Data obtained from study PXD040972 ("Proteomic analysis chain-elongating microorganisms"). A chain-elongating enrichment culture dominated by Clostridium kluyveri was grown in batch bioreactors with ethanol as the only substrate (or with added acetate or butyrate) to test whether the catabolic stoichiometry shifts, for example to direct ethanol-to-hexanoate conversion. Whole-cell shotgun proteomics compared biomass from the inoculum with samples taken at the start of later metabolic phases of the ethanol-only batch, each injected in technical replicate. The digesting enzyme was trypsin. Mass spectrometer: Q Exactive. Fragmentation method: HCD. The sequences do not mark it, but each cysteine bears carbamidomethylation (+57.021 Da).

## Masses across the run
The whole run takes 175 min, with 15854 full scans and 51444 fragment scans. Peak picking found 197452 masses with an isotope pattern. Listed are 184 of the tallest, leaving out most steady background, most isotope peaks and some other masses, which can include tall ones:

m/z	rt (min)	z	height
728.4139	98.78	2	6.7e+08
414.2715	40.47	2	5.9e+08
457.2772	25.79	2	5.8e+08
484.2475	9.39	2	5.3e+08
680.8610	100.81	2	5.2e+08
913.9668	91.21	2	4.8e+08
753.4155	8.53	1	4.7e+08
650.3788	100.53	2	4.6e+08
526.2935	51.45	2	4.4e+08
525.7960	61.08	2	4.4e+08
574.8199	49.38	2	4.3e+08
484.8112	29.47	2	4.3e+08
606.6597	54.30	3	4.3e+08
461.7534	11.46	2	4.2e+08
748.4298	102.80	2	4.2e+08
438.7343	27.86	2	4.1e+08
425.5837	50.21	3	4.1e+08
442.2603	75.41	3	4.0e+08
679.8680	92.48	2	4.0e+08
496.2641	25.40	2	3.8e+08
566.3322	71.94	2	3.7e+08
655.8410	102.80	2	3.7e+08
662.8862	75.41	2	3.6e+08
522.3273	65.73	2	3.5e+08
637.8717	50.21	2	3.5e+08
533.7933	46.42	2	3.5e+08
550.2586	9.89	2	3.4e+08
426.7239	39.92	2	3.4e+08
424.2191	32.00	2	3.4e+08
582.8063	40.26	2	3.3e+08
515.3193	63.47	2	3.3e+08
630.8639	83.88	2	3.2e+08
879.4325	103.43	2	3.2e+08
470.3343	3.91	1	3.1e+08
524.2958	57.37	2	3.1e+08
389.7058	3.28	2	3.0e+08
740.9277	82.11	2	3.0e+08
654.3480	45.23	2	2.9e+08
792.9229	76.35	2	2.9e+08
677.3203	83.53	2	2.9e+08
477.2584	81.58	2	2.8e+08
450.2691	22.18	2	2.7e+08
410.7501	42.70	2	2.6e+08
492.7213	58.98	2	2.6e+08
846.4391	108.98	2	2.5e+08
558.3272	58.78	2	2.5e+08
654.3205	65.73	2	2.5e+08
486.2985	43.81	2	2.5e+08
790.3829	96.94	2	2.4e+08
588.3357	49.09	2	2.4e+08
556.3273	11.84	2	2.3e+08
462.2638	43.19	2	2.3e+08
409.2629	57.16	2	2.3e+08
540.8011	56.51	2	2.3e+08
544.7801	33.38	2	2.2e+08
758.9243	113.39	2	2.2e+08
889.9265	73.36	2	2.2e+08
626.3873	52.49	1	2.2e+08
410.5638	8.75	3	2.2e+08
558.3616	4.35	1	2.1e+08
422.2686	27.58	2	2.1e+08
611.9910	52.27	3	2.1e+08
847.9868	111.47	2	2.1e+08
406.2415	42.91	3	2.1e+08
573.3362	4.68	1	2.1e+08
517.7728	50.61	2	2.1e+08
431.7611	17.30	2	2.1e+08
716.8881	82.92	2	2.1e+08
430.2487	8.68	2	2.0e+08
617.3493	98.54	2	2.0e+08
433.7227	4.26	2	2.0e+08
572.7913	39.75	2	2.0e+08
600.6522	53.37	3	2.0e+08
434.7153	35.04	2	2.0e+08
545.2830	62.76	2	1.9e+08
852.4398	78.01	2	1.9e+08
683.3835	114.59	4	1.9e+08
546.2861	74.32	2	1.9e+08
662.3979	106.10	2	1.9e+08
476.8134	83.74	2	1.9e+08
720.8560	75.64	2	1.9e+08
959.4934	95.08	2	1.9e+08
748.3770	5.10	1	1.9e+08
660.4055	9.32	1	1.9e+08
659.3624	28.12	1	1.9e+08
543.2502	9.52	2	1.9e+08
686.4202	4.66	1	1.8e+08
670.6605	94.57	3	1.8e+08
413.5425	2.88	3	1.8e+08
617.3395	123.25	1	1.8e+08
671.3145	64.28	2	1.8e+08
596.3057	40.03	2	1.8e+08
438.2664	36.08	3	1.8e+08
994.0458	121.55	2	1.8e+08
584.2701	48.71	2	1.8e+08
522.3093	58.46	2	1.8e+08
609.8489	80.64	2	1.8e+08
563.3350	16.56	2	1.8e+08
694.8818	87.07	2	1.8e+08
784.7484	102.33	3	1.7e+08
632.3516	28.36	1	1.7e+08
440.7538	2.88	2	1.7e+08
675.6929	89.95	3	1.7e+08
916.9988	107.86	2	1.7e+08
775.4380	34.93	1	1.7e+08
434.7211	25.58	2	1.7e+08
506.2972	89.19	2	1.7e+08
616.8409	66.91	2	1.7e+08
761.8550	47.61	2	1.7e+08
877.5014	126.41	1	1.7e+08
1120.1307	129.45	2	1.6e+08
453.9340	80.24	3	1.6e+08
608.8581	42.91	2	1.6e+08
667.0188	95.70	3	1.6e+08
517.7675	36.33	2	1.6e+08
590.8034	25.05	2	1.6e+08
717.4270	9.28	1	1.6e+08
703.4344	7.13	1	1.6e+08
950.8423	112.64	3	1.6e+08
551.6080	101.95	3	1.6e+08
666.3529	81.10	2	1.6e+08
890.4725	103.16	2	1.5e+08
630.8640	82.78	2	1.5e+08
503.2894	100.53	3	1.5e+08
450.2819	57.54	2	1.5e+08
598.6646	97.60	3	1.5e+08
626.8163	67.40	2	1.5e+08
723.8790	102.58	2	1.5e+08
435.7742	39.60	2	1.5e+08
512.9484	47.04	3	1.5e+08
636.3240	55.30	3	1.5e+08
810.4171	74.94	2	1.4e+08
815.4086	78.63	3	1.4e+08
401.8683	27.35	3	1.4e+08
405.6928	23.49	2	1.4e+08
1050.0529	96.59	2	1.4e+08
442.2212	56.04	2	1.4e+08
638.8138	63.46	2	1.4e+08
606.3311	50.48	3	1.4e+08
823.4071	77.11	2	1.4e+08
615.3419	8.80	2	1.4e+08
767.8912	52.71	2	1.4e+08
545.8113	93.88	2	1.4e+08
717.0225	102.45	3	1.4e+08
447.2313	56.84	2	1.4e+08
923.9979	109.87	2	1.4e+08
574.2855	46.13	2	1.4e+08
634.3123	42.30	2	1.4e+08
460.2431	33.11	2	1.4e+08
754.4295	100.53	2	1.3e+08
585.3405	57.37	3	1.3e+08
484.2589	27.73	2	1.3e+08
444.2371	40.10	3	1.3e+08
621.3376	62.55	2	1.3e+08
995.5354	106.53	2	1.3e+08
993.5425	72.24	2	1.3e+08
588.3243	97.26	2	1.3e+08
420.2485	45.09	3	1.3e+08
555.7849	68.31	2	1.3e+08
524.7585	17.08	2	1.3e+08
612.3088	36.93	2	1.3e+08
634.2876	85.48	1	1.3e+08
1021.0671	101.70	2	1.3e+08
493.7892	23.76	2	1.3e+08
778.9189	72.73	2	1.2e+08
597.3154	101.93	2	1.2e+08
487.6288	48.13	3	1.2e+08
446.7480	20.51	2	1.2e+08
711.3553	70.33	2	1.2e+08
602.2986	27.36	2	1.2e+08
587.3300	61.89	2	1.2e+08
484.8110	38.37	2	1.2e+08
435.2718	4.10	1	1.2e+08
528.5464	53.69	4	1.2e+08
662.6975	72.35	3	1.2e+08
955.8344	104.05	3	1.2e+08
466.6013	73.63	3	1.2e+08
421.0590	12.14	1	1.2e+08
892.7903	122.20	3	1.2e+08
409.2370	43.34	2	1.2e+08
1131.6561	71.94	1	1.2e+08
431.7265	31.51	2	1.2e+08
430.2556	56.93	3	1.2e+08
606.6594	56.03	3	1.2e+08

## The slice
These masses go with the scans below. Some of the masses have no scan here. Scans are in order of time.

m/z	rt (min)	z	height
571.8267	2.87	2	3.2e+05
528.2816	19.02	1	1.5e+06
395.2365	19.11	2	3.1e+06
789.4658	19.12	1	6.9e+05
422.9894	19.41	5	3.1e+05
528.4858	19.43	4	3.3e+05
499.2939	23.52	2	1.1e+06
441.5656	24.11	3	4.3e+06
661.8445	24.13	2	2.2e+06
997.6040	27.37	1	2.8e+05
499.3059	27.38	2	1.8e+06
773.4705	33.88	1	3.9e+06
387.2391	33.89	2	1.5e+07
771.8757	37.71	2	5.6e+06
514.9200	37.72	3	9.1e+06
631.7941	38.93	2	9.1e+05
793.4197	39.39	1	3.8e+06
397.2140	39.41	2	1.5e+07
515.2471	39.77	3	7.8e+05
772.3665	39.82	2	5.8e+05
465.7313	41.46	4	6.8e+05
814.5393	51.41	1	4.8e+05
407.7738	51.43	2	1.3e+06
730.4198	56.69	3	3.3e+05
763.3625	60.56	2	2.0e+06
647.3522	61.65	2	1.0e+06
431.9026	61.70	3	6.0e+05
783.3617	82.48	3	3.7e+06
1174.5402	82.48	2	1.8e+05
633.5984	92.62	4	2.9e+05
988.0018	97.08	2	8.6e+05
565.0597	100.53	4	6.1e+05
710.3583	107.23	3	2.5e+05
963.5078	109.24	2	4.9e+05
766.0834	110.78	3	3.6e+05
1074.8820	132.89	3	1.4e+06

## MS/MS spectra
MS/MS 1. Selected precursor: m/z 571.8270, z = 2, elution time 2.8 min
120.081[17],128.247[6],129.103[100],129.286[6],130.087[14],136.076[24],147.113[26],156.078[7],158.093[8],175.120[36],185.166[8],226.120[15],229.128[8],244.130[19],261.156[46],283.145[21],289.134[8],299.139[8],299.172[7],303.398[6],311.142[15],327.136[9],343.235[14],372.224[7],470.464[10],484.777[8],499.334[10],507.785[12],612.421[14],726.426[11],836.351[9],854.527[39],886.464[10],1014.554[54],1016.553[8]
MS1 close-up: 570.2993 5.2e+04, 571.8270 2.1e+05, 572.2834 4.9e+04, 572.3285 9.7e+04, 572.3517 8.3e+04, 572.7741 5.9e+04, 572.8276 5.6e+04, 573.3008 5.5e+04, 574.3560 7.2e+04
Matches:
1) KCNQIRPVK | 99%
Peak annotations: {"147.11": "y1 +K", "343.24": "y3 +PV", "499.33": "y4 +R", "612.42": "y5 +I", "854.53": "y7 +NQ", "1014.55": "y8 +C", "507.79": "y8++", "289.13": "b2 +KC", "129.10": "y1-H2O", "130.09": "y1-NH3"}

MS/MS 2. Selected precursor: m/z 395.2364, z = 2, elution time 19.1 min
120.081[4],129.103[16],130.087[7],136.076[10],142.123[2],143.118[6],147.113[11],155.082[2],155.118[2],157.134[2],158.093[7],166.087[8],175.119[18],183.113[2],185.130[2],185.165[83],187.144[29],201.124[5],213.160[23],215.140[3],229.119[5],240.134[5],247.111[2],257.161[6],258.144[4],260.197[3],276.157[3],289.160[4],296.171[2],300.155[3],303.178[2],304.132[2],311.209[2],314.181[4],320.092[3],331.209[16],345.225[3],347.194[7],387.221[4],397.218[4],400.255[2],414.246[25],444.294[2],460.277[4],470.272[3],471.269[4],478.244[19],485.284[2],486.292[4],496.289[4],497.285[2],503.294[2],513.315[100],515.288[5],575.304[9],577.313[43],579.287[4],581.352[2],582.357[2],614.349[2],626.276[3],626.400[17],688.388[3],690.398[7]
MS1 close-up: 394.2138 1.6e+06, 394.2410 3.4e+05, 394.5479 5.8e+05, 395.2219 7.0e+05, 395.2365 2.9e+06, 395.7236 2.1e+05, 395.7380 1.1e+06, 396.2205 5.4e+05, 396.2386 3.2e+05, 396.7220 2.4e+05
Matches:
1) VIVM[+15.9949]GVR | 99%
Peak annotations: {"175.12": "y1 +R", "331.21": "y3 +GV", "478.24": "y4 +M[+15.9949]", "577.31": "y5 +V", "289.16": "y5++", "690.40": "y6 +I", "213.16": "b2 +VI", "158.09": "y1-NH3", "257.16": "y2-NH3", "314.18": "y3-NH3", "414.25": "y4-CH4SO", "513.32": "y5-CH4SO", "626.40": "y6-CH4SO", "185.17": "a2", "304.13": "internal VM[+15.9949]G"}

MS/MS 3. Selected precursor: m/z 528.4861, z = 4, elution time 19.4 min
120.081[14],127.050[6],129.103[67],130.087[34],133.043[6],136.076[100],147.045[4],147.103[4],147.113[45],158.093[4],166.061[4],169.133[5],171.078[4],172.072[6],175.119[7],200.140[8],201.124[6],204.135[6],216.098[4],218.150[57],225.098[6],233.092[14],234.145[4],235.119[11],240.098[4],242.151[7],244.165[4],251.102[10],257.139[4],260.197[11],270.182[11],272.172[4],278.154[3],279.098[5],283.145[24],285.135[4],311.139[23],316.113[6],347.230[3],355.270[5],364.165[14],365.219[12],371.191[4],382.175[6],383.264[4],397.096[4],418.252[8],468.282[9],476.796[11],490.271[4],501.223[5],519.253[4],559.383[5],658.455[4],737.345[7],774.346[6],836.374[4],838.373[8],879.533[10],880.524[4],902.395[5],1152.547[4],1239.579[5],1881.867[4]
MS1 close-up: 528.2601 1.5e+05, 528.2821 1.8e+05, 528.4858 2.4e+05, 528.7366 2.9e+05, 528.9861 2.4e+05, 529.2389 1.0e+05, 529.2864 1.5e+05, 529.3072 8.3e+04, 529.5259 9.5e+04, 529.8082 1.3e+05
Matches:
1) YDGNTSPHSHIQCLHCGK | 99%
Peak annotations: {"147.11": "y1 +K", "204.14": "y2 +G", "364.17": "y3 +C", "501.22": "y4 +H", "774.35": "y6 +CL", "902.40": "y7 +Q", "1152.55": "y9 +HI", "1239.58": "y10 +S", "737.35": "y12++ +PH", "279.10": "b2 +YD", "129.10": "y1-H2O", "130.09": "y1-NH3", "251.10": "a2", "133.04": "Imm-C(cam)", "136.08": "Imm-Y"}

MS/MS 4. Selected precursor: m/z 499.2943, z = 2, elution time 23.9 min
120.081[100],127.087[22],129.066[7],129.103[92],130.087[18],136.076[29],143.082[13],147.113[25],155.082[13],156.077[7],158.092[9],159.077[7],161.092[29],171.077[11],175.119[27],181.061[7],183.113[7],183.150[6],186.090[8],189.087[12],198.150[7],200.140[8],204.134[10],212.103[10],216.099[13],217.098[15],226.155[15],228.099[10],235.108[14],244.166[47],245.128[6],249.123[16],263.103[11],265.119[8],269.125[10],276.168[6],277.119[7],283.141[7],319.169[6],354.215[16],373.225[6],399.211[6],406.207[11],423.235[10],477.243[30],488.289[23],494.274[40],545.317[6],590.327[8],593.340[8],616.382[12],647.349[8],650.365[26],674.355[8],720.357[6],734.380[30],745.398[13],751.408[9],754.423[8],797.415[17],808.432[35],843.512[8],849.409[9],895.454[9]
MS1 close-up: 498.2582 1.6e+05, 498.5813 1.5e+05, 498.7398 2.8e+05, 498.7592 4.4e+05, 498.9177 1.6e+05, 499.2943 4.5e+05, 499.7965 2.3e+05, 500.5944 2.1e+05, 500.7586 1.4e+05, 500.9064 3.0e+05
Matches:
1) GPNIKPFPK | 99%
Peak annotations: {"147.11": "y1 +K", "244.17": "y2 +P", "488.29": "y4 +PF", "616.38": "y5 +K", "843.51": "y7 +NI", "155.08": "b2 +GP", "269.13": "b3 +N", "754.42": "b7", "129.10": "y1-H2O", "130.09": "y1-NH3", "226.16": "y2-H2O", "373.23": "y3-H2O", "590.33": "b6-NH3", "127.09": "a2", "120.08": "Imm-F"}

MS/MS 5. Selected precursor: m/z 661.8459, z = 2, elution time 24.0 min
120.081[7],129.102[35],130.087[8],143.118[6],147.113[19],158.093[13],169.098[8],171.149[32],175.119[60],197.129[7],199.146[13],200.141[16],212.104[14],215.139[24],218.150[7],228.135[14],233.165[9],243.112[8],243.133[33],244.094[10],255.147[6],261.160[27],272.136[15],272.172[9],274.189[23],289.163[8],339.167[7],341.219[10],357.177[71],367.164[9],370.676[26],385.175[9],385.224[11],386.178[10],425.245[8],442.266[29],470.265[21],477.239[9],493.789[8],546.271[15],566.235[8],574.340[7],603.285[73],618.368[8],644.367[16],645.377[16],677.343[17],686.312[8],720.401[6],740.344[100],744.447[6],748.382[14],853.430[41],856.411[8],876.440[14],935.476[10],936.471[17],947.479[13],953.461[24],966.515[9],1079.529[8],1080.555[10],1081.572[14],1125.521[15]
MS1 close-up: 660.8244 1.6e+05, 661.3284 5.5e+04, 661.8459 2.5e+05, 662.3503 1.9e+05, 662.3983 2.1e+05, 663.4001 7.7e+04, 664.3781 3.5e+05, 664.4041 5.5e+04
Matches:
1) IENLIHGGGQER | 99%
Peak annotations: {"175.12": "y1 +R", "603.29": "y6", "740.34": "y7 +H", "370.68": "y7++", "853.43": "y8 +I", "966.52": "y9 +L", "1080.56": "y10 +N", "243.13": "b2 +IE", "357.18": "b3 +N", "470.27": "b4 +L", "720.40": "b6 +IH", "158.09": "y1-NH3", "339.17": "b3-H2O", "215.14": "a2", "442.27": "a4", "200.14": "internal NL-CO", "228.14": "internal NL", "244.09": "internal EN", "341.22": "internal NLI"}

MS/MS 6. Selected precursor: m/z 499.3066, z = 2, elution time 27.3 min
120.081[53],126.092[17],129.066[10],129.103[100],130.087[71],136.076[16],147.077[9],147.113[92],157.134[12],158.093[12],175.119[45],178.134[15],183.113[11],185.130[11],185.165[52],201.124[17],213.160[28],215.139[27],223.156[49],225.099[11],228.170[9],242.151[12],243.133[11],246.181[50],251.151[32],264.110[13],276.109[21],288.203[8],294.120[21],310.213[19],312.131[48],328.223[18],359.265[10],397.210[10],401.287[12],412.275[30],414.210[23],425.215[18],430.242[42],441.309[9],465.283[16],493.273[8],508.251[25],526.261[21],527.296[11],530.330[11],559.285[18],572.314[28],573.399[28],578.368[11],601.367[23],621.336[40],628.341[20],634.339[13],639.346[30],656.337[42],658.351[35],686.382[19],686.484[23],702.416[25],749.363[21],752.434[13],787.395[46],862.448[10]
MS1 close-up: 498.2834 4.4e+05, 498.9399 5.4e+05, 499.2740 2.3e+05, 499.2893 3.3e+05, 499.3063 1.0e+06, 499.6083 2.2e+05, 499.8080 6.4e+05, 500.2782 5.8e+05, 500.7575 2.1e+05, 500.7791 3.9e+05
Matches:
1) SSHITLIVK | 99%
Peak annotations: {"147.11": "y1 +K", "246.18": "y2 +V", "359.27": "y3 +I", "573.40": "y5 +TL", "686.48": "y6 +I", "412.28": "y7++ +H", "312.13": "b3 +SSH", "425.22": "b4 +I", "526.26": "b5 +T", "639.35": "b6 +L", "752.43": "b7 +I", "129.10": "y1-H2O", "130.09": "y1-NH3", "228.17": "y2-H2O", "294.12": "b3-H2O", "508.25": "b5-H2O", "621.34": "b6-H2O", "147.08": "a2", "310.21": "internal ITL-H2O", "328.22": "internal ITL", "441.31": "internal ITLI", "465.28": "internal HITL"}

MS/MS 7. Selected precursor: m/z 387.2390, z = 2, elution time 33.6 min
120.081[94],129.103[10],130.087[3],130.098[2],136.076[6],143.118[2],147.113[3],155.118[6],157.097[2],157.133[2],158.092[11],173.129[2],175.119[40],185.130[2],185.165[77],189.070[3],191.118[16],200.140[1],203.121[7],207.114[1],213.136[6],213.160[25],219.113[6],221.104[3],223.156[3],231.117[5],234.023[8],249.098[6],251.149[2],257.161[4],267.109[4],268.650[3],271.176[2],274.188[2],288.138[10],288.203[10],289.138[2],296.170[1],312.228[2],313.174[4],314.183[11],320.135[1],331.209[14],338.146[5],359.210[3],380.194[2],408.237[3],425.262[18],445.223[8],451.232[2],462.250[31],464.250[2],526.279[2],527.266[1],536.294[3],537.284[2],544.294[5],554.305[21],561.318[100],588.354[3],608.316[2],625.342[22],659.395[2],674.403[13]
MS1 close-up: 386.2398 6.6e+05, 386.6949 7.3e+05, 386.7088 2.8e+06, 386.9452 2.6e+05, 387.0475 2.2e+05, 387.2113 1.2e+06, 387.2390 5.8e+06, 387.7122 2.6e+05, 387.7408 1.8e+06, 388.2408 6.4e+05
Relative to scan 2, this peptide measures about 15.99 Da lighter. Recurring here: scan 2's b2, y1 and y3. Shifted by that mass: that scan's y4 to 462.25, y5 to 561.32, y6 to 674.40.
Matches:
1) VIVMGVR | 99%
Peak annotations: {"175.12": "y1 +R", "274.19": "y2 +V", "331.21": "y3 +G", "462.25": "y4 +M", "561.32": "y5 +V", "674.40": "y6 +I", "213.16": "b2 +VI", "312.23": "b3 +V", "158.09": "y1-NH3", "257.16": "y2-NH3", "314.18": "y3-NH3", "445.22": "y4-NH3", "544.29": "y5-NH3", "425.26": "b4-H2O", "185.17": "a2", "129.10": "internal GV-CO", "157.10": "internal GV", "189.07": "internal MG", "203.12": "internal VM-CO", "231.12": "internal VM", "288.14": "internal VMG"}

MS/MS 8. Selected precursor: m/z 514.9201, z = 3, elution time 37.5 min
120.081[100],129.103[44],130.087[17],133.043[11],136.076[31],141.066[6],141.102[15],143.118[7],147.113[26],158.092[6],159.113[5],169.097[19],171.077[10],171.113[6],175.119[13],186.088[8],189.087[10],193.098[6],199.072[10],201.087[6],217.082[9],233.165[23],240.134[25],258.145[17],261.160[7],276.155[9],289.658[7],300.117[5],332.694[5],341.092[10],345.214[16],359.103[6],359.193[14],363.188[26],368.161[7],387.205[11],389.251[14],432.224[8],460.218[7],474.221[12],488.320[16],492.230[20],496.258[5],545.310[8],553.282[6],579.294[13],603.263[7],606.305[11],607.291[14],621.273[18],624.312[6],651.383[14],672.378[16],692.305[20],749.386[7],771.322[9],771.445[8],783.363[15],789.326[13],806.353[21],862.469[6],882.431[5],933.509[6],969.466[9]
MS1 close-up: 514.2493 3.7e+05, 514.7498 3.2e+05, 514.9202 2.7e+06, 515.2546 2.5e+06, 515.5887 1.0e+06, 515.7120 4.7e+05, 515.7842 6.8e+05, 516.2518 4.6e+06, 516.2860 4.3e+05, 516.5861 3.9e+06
Matches:
1) QKGYFLNAEESEK | 99%
Peak annotations: {"147.11": "y1 +K", "276.16": "y2 +E", "363.19": "y3 +S", "492.23": "y4 +E", "621.27": "y5 +E", "692.31": "y6 +A", "806.35": "y7 +N", "460.22": "y8++ +L", "624.31": "b5", "129.10": "y1-H2O", "130.09": "y1-NH3", "258.15": "y2-H2O", "474.22": "y4-H2O", "603.26": "y5-H2O", "789.33": "y7-NH3", "240.13": "b2-NH3", "120.08": "b2-H2O++", "606.31": "b5-H2O", "607.29": "b5-NH3", "158.09": "internal NA-CO", "186.09": "internal NA", "189.09": "internal ES-CO", "199.07": "internal ES-H2O", "201.09": "internal AE", "217.08": "internal ES", "233.17": "internal FL-CO", "261.16": "internal FL", "368.16": "internal GYF", "496.26": "internal KGYF", "136.08": "Imm-Y"}

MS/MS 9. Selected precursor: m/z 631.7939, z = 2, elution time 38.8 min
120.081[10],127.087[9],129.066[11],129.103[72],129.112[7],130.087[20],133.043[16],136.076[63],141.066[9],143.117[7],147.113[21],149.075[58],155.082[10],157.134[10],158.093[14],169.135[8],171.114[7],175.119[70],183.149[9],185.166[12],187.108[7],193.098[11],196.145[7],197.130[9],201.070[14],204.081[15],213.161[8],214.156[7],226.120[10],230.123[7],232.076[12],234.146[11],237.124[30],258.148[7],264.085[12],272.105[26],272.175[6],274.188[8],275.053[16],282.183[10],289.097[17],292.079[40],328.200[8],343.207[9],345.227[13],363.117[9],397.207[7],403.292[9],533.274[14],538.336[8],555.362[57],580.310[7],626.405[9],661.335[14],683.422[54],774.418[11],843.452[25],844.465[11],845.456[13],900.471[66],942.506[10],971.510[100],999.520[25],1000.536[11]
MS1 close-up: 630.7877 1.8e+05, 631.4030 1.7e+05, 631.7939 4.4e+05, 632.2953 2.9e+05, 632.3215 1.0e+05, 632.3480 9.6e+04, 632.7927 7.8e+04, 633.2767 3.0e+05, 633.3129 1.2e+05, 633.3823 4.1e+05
Matches:
1) MCAGCGAPIAVR | 99%
Peak annotations: {"175.12": "y1 +R", "274.19": "y2 +V", "345.23": "y3 +A", "555.36": "y5 +PI", "626.41": "y6 +A", "683.42": "y7 +G", "843.45": "y8 +C", "900.47": "y9 +G", "971.51": "y10 +A", "292.08": "b2 +MC", "363.12": "b3 +A", "158.09": "y1-NH3", "328.20": "y3-NH3", "538.34": "y5-NH3", "264.09": "a2", "129.07": "internal AG", "143.12": "internal AV-CO", "171.11": "internal AV", "204.08": "internal CA-CO", "226.12": "internal GAP", "232.08": "internal CA", "282.18": "internal API", "289.10": "internal CAG", "133.04": "Imm-C(cam)"}

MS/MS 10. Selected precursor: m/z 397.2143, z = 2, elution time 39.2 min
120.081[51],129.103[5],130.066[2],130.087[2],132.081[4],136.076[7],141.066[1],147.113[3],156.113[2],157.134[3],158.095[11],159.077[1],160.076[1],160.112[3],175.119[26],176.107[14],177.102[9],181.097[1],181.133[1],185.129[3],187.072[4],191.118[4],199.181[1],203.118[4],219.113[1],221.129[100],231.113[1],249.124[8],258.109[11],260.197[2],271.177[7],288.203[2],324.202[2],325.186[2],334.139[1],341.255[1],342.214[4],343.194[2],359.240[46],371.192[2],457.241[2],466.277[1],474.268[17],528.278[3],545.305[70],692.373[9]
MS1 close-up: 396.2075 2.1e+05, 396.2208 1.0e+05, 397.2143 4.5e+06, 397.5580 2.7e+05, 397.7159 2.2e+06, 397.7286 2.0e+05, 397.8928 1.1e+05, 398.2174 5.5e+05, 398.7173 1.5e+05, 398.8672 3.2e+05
Matches:
1) TFADALR | 99%
Peak annotations: {"175.12": "y1 +R", "288.20": "y2 +L", "359.24": "y3 +A", "474.27": "y4 +D", "545.31": "y5 +A", "692.37": "y6 +F", "249.12": "b2 +TF", "158.10": "y1-NH3", "271.18": "y2-NH3", "342.21": "y3-NH3", "457.24": "y4-NH3", "528.28": "y5-NH3", "231.11": "b2-H2O", "221.13": "a2", "157.13": "internal AL-CO", "159.08": "internal AD-CO", "185.13": "internal AL", "187.07": "internal AD", "191.12": "internal FA-CO", "219.11": "internal FA", "258.11": "internal ADA", "334.14": "internal FAD", "371.19": "internal ADAL", "120.08": "Imm-F"}

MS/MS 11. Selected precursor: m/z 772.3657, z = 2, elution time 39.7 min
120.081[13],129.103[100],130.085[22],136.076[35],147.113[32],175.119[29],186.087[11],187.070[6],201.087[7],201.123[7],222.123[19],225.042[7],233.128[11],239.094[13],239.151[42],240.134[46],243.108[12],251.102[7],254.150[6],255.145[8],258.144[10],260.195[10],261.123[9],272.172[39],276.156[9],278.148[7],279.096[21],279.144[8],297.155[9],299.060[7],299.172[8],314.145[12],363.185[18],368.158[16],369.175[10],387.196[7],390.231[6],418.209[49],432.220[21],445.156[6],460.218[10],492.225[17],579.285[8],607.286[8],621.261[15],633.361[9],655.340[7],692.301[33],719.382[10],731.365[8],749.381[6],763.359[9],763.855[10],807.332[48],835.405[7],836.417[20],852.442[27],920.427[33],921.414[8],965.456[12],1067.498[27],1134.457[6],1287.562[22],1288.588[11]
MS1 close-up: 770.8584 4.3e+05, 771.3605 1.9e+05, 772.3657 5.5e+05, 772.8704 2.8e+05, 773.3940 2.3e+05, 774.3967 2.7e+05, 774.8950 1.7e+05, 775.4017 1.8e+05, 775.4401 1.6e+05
Compared with scan 8, the neutral mass is about 0.98 Da heavier. The peaks in common include that scan's y1, y2, y3, y4, y5 and y6. Moved by the same mass: scan 8's y7 to 807.33.
Matches:
1) QKGYFLN[+0.9840]AEESEK | 99%
Peak annotations: {"147.11": "y1 +K", "276.16": "y2 +E", "363.19": "y3 +S", "492.23": "y4 +E", "621.26": "y5 +E", "692.30": "y6 +A", "807.33": "y7 +N[+0.9840]", "920.43": "y8 +L", "1067.50": "y9 +F", "1287.56": "y11 +GY", "129.10": "y1-H2O", "130.09": "y1-NH3", "258.14": "y2-H2O", "239.15": "b2-H2O", "240.13": "b2-NH3", "297.16": "b3-NH3", "460.22": "b4-NH3", "607.29": "b5-NH3", "719.38": "b6-H2O", "835.41": "b7-NH3", "418.21": "b7-NH3++", "763.36": "precursor-H2O++", "763.86": "precursor-NH3++", "187.07": "internal N[+0.9840]A", "201.09": "internal AE", "368.16": "internal GYF", "445.16": "internal N[+0.9840]AEE", "120.08": "Imm-F", "136.08": "Imm-Y"}

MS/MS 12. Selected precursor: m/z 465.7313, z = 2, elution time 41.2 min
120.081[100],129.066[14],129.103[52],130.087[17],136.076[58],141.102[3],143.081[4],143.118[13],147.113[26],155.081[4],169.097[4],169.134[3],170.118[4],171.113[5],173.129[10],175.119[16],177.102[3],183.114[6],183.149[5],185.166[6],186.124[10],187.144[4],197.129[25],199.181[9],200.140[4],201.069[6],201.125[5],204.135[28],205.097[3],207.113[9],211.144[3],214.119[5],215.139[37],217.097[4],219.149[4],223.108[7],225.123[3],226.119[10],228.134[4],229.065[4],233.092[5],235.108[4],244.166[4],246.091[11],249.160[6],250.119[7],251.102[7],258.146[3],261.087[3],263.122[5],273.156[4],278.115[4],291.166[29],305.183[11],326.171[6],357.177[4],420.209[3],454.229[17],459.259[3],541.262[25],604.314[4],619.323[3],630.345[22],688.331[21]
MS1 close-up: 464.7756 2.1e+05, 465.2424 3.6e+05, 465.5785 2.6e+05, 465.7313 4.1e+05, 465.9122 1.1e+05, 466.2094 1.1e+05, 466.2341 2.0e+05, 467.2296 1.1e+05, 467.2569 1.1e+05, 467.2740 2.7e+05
Matches:
1) EIFSYSGK | 98%
Peak annotations: {"147.11": "y1 +K", "204.14": "y2 +G", "291.17": "y3 +S", "454.23": "y4 +Y", "541.26": "y5 +S", "688.33": "y6 +F", "129.10": "y1-H2O", "130.09": "y1-NH3", "186.12": "y2-H2O", "273.16": "y3-H2O", "225.12": "b2-H2O", "215.14": "a2", "207.11": "internal FS-CO", "217.10": "internal FS-H2O", "223.11": "internal SY-CO", "233.09": "internal SY-H2O", "235.11": "internal FS", "251.10": "internal SY", "120.08": "Imm-F", "136.08": "Imm-Y"}

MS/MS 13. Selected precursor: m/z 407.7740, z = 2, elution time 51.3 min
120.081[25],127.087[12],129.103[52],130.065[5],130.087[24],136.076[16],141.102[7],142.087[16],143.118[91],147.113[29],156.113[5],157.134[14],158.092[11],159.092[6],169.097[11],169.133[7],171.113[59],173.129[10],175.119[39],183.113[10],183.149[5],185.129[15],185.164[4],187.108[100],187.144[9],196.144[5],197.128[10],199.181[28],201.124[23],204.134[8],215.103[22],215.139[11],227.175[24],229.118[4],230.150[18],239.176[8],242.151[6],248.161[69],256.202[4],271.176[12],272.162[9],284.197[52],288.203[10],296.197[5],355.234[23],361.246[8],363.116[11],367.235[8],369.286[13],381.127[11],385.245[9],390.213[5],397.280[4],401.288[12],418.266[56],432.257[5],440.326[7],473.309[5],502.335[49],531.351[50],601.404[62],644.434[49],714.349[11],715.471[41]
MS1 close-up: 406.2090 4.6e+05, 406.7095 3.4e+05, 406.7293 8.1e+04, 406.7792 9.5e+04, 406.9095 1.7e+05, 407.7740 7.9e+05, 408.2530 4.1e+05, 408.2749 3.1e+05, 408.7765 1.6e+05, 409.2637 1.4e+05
Matches:
1) VALLGITK | 99%
Peak annotations: {"147.11": "y1 +K", "248.16": "y2 +T", "361.25": "y3 +I", "418.27": "y4 +G", "531.35": "y5 +L", "644.43": "y6 +L", "715.47": "y7 +A", "171.11": "b2 +VA", "284.20": "b3 +L", "397.28": "b4 +L", "129.10": "y1-H2O", "130.09": "y1-NH3", "230.15": "y2-H2O", "201.12": "y4-NH3++", "143.12": "a2", "256.20": "a3", "369.29": "a4", "157.13": "internal AL-CO", "185.13": "internal AL", "187.14": "internal IT-CO", "197.13": "internal IT-H2O", "199.18": "internal LL-CO", "215.14": "internal IT", "227.18": "internal LL", "272.16": "internal GIT", "355.23": "internal ALLG", "385.25": "internal LGIT"}

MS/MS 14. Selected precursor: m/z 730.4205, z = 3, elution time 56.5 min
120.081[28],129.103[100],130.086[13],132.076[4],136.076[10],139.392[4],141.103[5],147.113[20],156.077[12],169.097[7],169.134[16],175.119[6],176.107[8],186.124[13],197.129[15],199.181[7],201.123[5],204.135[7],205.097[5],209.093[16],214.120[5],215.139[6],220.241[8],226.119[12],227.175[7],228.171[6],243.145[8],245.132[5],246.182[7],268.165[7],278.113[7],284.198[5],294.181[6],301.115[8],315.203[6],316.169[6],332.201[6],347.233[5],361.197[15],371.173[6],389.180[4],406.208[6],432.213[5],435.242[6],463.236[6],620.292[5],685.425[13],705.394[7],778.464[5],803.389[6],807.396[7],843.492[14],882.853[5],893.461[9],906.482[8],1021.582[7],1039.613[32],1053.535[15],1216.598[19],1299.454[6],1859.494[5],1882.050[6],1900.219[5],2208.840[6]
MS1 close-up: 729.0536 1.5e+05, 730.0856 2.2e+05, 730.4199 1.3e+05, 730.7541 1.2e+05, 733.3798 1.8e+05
Matches: none found

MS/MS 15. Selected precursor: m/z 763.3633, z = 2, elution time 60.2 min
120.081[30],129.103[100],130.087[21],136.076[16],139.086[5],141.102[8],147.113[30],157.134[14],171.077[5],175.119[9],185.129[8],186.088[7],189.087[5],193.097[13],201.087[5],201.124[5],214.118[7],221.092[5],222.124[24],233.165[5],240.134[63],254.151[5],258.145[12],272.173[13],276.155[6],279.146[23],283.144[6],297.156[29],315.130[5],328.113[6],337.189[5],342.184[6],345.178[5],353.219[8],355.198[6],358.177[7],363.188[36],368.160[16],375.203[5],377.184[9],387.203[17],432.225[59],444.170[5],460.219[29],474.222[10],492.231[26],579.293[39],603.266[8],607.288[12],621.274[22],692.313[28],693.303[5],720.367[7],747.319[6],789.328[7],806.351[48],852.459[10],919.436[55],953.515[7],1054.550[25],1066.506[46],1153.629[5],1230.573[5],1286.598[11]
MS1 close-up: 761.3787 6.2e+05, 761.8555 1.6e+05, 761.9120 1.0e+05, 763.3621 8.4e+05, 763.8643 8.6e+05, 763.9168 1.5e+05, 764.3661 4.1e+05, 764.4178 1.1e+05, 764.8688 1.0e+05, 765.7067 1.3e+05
Compared with scan 8, this peptide measures about 17.03 Da lighter. Recurring here: that scan's y1, y2, y3, y4, y5, y6 and y7. Moved by the same mass: scan 8's b5 to 607.29.
Matches:
1) [-17.0265]-QKGYFLNAEESEK | 99%
Peak annotations: {"147.11": "y1 +K", "276.16": "y2 +E", "363.19": "y3 +S", "492.23": "y4 +E", "621.27": "y5 +E", "692.31": "y6 +A", "806.35": "y7 +N", "919.44": "y8 +L", "1066.51": "y9 +F", "1286.60": "y11 +GY", "240.13": "b2 +[-17.0265]-QK", "297.16": "b3 +G", "460.22": "b4 +Y", "607.29": "b5 +F", "720.37": "b6 +L", "129.10": "y1-H2O", "130.09": "y1-NH3", "258.15": "y2-H2O", "345.18": "y3-H2O", "474.22": "y4-H2O", "603.27": "y5-H2O", "789.33": "y7-NH3", "222.12": "b2-H2O", "279.15": "b3-H2O", "432.23": "a4", "579.29": "a5", "186.09": "internal NA", "193.10": "internal GY-CO", "201.09": "internal AE", "221.09": "internal GY", "315.13": "internal NAE", "368.16": "internal GYF", "375.20": "internal FLN", "444.17": "internal NAEE", "120.08": "Imm-F", "136.08": "Imm-Y"}

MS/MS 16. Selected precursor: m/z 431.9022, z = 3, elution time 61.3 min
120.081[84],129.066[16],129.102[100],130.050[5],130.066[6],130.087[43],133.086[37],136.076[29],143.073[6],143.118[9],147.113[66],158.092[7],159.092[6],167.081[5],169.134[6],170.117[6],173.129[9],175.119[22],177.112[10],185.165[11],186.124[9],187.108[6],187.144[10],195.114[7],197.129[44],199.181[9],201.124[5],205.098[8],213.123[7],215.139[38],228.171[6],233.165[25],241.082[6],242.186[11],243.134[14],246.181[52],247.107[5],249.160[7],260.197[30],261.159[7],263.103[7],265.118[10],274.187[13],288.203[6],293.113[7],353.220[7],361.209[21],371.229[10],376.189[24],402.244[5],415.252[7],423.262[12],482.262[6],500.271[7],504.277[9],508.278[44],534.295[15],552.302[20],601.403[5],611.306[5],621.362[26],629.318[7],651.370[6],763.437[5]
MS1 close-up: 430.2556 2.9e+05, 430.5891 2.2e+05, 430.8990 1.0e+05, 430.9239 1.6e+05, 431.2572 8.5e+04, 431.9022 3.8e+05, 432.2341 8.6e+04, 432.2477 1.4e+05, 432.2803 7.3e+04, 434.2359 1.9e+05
Matches:
1) KLEEELEYLK | 99%
Peak annotations: {"147.11": "y1 +K", "260.20": "y2 +L", "423.26": "y3 +Y", "552.30": "y4 +E", "242.19": "b2 +KL", "371.23": "b3 +E", "500.27": "b4 +E", "629.32": "b5 +E", "129.10": "y1-H2O", "130.09": "y1-NH3", "534.30": "y4-H2O", "353.22": "b3-H2O", "177.11": "b3-H2O++", "482.26": "b4-H2O", "611.31": "b5-H2O", "136.08": "Imm-Y"}

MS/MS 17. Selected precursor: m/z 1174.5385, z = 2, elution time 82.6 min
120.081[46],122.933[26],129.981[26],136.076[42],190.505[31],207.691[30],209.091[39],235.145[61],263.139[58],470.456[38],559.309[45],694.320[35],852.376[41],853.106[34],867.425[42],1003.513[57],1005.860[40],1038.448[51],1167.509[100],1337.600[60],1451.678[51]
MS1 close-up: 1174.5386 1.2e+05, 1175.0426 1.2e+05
Matches:
1) VYASDFTLNGIEADSASCDGKK | 90%
Peak annotations: {"694.32": "y6", "852.38": "y8 +SA", "1038.45": "y10 +AD", "1167.51": "y11 +E", "1337.60": "y13 +GI", "263.14": "b2 +VY", "235.15": "a2", "120.08": "Imm-F", "136.08": "Imm-Y"}

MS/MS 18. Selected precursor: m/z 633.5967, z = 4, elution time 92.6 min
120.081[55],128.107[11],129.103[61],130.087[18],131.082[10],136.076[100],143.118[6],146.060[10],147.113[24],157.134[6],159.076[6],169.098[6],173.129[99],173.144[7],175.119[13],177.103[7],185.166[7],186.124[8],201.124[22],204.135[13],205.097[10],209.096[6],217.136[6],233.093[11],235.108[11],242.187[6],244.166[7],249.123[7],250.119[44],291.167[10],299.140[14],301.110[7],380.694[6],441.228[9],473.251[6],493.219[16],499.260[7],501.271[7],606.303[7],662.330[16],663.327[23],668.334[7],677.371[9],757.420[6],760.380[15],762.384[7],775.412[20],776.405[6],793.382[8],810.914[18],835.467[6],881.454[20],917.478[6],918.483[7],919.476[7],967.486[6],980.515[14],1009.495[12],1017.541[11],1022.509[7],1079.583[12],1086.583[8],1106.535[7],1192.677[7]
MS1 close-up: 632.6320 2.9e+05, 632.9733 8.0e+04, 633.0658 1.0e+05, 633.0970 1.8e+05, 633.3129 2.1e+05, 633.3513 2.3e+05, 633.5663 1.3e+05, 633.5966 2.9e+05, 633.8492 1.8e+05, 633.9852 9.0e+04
Matches:
1) TVGIRPEDVNVVLKNDYVQVSGK via the M+2 peak | 40%
2) TVGIRPEDVN[+0.9840]VVLKNDYVQVSGK via the M+1 peak | 15%
The 1 Da shift has two readings: isotope or deamidation.
Peak annotations (first sequence): {"147.11": "y1 +K", "204.14": "y2 +G", "291.17": "y3 +S", "1009.50": "y9", "201.12": "b2 +TV", "129.10": "y1-H2O", "130.09": "y1-NH3", "186.12": "y2-H2O", "501.27": "y5-NH3", "173.13": "a2", "136.08": "Imm-Y"}

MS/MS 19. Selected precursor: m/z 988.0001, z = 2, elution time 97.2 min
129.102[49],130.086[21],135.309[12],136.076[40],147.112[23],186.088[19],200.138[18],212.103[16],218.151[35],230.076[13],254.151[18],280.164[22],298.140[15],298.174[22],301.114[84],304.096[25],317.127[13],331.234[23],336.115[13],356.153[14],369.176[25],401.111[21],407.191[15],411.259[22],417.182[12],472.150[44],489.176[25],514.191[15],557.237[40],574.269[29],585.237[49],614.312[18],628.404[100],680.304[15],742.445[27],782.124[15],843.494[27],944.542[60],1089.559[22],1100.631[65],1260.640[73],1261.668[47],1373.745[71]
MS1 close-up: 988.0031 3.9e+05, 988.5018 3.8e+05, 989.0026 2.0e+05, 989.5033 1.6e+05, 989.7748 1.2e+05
Matches:
1) ANDMGIICGVTTNPSLIAK | 99%
Peak annotations: {"147.11": "y1 +K", "218.15": "y2 +A", "331.23": "y3 +I", "628.40": "y6 +PSL", "742.45": "y7 +N", "843.49": "y8 +T", "944.54": "y9 +T", "1100.63": "y11 +GV", "1373.75": "y13 +IC", "186.09": "b2 +AN", "301.11": "b3 +D", "489.18": "b5 +MG", "129.10": "y1-H2O", "130.09": "y1-NH3", "200.14": "y2-H2O", "472.15": "b5-NH3", "585.24": "b6-NH3", "212.10": "internal NP", "230.08": "internal ND", "280.16": "internal PSL-H2O", "298.17": "internal PSL", "304.10": "internal DMG", "317.13": "internal CGV", "411.26": "internal PSLI", "417.18": "internal DMGI"}

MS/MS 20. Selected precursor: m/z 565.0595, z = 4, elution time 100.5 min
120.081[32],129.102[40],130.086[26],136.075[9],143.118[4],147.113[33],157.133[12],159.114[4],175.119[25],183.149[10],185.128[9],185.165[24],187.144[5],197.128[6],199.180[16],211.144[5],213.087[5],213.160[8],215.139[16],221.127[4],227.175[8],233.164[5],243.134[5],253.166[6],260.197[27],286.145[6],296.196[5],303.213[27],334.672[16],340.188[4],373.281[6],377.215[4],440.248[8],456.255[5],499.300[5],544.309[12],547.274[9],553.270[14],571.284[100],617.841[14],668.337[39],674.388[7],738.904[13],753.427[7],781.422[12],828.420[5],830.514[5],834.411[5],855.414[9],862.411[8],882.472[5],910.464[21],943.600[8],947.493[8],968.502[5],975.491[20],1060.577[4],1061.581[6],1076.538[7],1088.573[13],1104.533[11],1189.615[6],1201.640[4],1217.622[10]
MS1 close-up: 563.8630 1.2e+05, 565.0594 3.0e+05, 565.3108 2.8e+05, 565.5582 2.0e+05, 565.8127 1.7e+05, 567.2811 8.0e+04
Matches:
1) IREGDPLEIFTDREGGVILK | 99%
Peak annotations: {"147.11": "y1 +K", "260.20": "y2 +L", "373.28": "y3 +I", "187.14": "y3++", "544.31": "y10++", "617.84": "y11++ +F", "674.39": "y12++ +I", "738.90": "y13++ +E", "456.26": "b4", "571.28": "b5 +D", "286.15": "b5++", "668.34": "b6 +P", "334.67": "b6++", "781.42": "b7 +L", "910.46": "b8 +E", "129.10": "y1-H2O", "130.09": "y1-NH3", "253.17": "b2-NH3", "553.27": "b5-H2O", "753.43": "a7", "882.47": "a8", "183.15": "internal PL-CO", "185.17": "internal VI-CO", "199.18": "internal IL-CO", "211.14": "internal PL", "213.09": "internal DP", "213.16": "internal VI", "215.14": "internal LE-CO", "227.18": "internal IL", "243.13": "internal LE", "340.19": "internal PLE", "120.08": "Imm-F"}

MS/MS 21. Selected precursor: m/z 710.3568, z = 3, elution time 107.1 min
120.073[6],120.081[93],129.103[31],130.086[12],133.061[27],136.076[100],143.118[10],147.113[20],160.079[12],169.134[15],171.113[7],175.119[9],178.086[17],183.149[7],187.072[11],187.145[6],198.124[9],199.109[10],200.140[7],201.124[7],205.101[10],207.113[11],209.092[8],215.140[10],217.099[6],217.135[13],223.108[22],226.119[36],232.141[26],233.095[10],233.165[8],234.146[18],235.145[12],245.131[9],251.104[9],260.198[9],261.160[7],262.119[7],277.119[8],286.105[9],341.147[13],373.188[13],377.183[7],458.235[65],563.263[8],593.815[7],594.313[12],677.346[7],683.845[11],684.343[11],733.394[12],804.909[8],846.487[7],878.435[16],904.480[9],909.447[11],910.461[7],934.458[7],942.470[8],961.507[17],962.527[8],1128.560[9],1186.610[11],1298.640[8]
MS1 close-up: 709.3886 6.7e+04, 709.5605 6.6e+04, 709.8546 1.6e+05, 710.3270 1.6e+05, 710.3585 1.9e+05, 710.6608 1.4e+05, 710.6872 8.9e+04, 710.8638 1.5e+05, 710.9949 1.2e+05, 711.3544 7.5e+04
Matches:
1) FPQFLEPYYTLRDPEGR via the M+1 peak | 90%
Peak annotations: {"175.12": "y1 +R", "232.14": "y2 +G", "458.24": "y4 +PE", "683.85": "y11++", "804.91": "y13++ +LE", "878.44": "y14++ +F", "942.47": "y15++ +Q", "245.13": "b2 +FP", "373.19": "b3 +Q", "217.14": "a2", "120.08": "Imm-F", "136.08": "Imm-Y", "684.34": "y11++ isotope"}

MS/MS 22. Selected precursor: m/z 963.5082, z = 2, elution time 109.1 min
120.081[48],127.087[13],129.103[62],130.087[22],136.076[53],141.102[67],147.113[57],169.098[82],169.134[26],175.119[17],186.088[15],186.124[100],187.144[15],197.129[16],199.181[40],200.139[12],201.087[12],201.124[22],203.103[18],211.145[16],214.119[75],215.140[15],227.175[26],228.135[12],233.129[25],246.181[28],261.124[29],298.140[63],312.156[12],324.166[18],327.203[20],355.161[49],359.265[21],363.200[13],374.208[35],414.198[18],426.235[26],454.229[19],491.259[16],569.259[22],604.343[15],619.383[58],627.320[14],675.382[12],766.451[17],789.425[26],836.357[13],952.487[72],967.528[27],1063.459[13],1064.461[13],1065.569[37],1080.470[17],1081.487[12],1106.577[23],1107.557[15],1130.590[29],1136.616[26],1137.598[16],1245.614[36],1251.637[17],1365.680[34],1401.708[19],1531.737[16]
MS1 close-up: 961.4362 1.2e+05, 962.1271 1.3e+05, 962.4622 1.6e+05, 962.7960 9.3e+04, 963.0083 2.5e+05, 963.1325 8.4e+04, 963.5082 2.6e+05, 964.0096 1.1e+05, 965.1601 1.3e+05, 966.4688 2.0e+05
Matches:
1) LLPAEGVDYSNFPYLVK via the M+1 peak | 99%
Peak annotations: {"147.11": "y1 +K", "246.18": "y2 +V", "359.27": "y3 +L", "619.38": "y5 +PY", "766.45": "y6 +F", "967.53": "y8 +SN", "1130.59": "y9 +Y", "1245.61": "y10 +D", "1401.71": "y12 +GV", "227.18": "b2 +LL", "129.10": "y1-H2O", "130.09": "y1-NH3", "199.18": "a2", "298.14": "internal PAE", "355.16": "internal PAEG", "374.21": "internal PYL", "454.23": "internal PAEGV", "569.26": "internal PAEGVD", "120.08": "Imm-F", "136.08": "Imm-Y"}

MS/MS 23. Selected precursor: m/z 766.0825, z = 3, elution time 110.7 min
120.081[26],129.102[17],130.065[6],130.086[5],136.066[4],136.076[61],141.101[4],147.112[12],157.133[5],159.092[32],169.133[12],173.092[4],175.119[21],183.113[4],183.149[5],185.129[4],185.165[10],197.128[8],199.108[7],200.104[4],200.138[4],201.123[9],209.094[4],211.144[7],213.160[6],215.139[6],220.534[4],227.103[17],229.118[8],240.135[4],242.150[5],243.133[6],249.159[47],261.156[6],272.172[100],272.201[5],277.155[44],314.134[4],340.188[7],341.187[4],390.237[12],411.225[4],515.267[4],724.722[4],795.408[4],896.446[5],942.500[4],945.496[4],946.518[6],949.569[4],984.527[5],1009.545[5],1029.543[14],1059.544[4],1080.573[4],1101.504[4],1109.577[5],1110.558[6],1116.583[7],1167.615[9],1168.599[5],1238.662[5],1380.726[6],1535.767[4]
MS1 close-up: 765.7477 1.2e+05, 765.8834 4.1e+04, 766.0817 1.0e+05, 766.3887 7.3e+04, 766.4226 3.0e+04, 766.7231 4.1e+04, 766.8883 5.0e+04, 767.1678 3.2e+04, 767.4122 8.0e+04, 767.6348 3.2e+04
Matches:
1) IYLVSPEIAAASALTGHITDPR via the M+1 peak | 99%
Peak annotations: {"175.12": "y1 +R", "272.17": "y2 +P", "795.41": "y7", "896.45": "y8 +T", "1009.55": "y9 +L", "1080.57": "y10 +A", "1167.62": "y11 +S", "1238.66": "y12 +A", "1380.73": "y14 +AA", "277.16": "b2 +IY", "390.24": "b3 +L", "249.16": "a2", "157.13": "internal IA-CO", "185.13": "internal IA", "185.17": "internal LV-CO", "197.13": "internal LT-H2O", "199.11": "internal PE-CO", "209.09": "internal PE-H2O", "213.16": "internal LV", "215.14": "internal LT", "227.10": "internal PE", "243.13": "internal EI", "314.13": "internal SPE", "340.19": "internal PEI", "411.23": "internal PEIA", "136.08": "Imm-Y"}

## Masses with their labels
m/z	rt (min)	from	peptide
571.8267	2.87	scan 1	KCNQIRPVK
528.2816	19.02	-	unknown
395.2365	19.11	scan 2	VIVM[+15.9949]GVR
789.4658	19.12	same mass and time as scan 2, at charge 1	VIVM[+15.9949]GVR
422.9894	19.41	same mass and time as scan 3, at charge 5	YDGNTSPHSHIQCLHCGK
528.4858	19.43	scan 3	YDGNTSPHSHIQCLHCGK
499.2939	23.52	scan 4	GPNIKPFPK
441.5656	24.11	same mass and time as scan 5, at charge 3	IENLIHGGGQER
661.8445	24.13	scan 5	IENLIHGGGQER
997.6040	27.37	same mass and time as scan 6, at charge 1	SSHITLIVK
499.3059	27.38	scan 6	SSHITLIVK
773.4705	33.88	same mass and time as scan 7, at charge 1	VIVMGVR
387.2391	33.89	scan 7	VIVMGVR
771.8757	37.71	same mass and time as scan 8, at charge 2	QKGYFLNAEESEK
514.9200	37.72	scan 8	QKGYFLNAEESEK
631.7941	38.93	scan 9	MCAGCGAPIAVR
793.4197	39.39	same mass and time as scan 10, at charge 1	TFADALR
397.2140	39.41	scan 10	TFADALR
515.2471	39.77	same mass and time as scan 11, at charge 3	QKGYFLN[+0.9840]AEESEK
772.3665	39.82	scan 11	QKGYFLN[+0.9840]AEESEK
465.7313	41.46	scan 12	EIFSYSGK
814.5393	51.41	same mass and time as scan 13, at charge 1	VALLGITK
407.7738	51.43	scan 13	VALLGITK
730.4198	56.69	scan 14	unknown
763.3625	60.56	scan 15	[-17.0265]-QKGYFLNAEESEK
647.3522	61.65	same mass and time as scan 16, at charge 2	KLEEELEYLK
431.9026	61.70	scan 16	KLEEELEYLK
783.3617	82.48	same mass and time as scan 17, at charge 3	VYASDFTLNGIEADSASCDGKK
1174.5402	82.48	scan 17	VYASDFTLNGIEADSASCDGKK
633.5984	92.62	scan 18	TVGIRPEDVNVVLKNDYVQVSGK via the M+2 peak (only a guess)
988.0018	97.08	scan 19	ANDMGIICGVTTNPSLIAK
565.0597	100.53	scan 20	IREGDPLEIFTDREGGVILK
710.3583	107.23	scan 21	FPQFLEPYYTLRDPEGR via the M+1 peak
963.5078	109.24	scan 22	LLPAEGVDYSNFPYLVK via the M+1 peak
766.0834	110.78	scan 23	IYLVSPEIAAASALTGHITDPR via the M+1 peak
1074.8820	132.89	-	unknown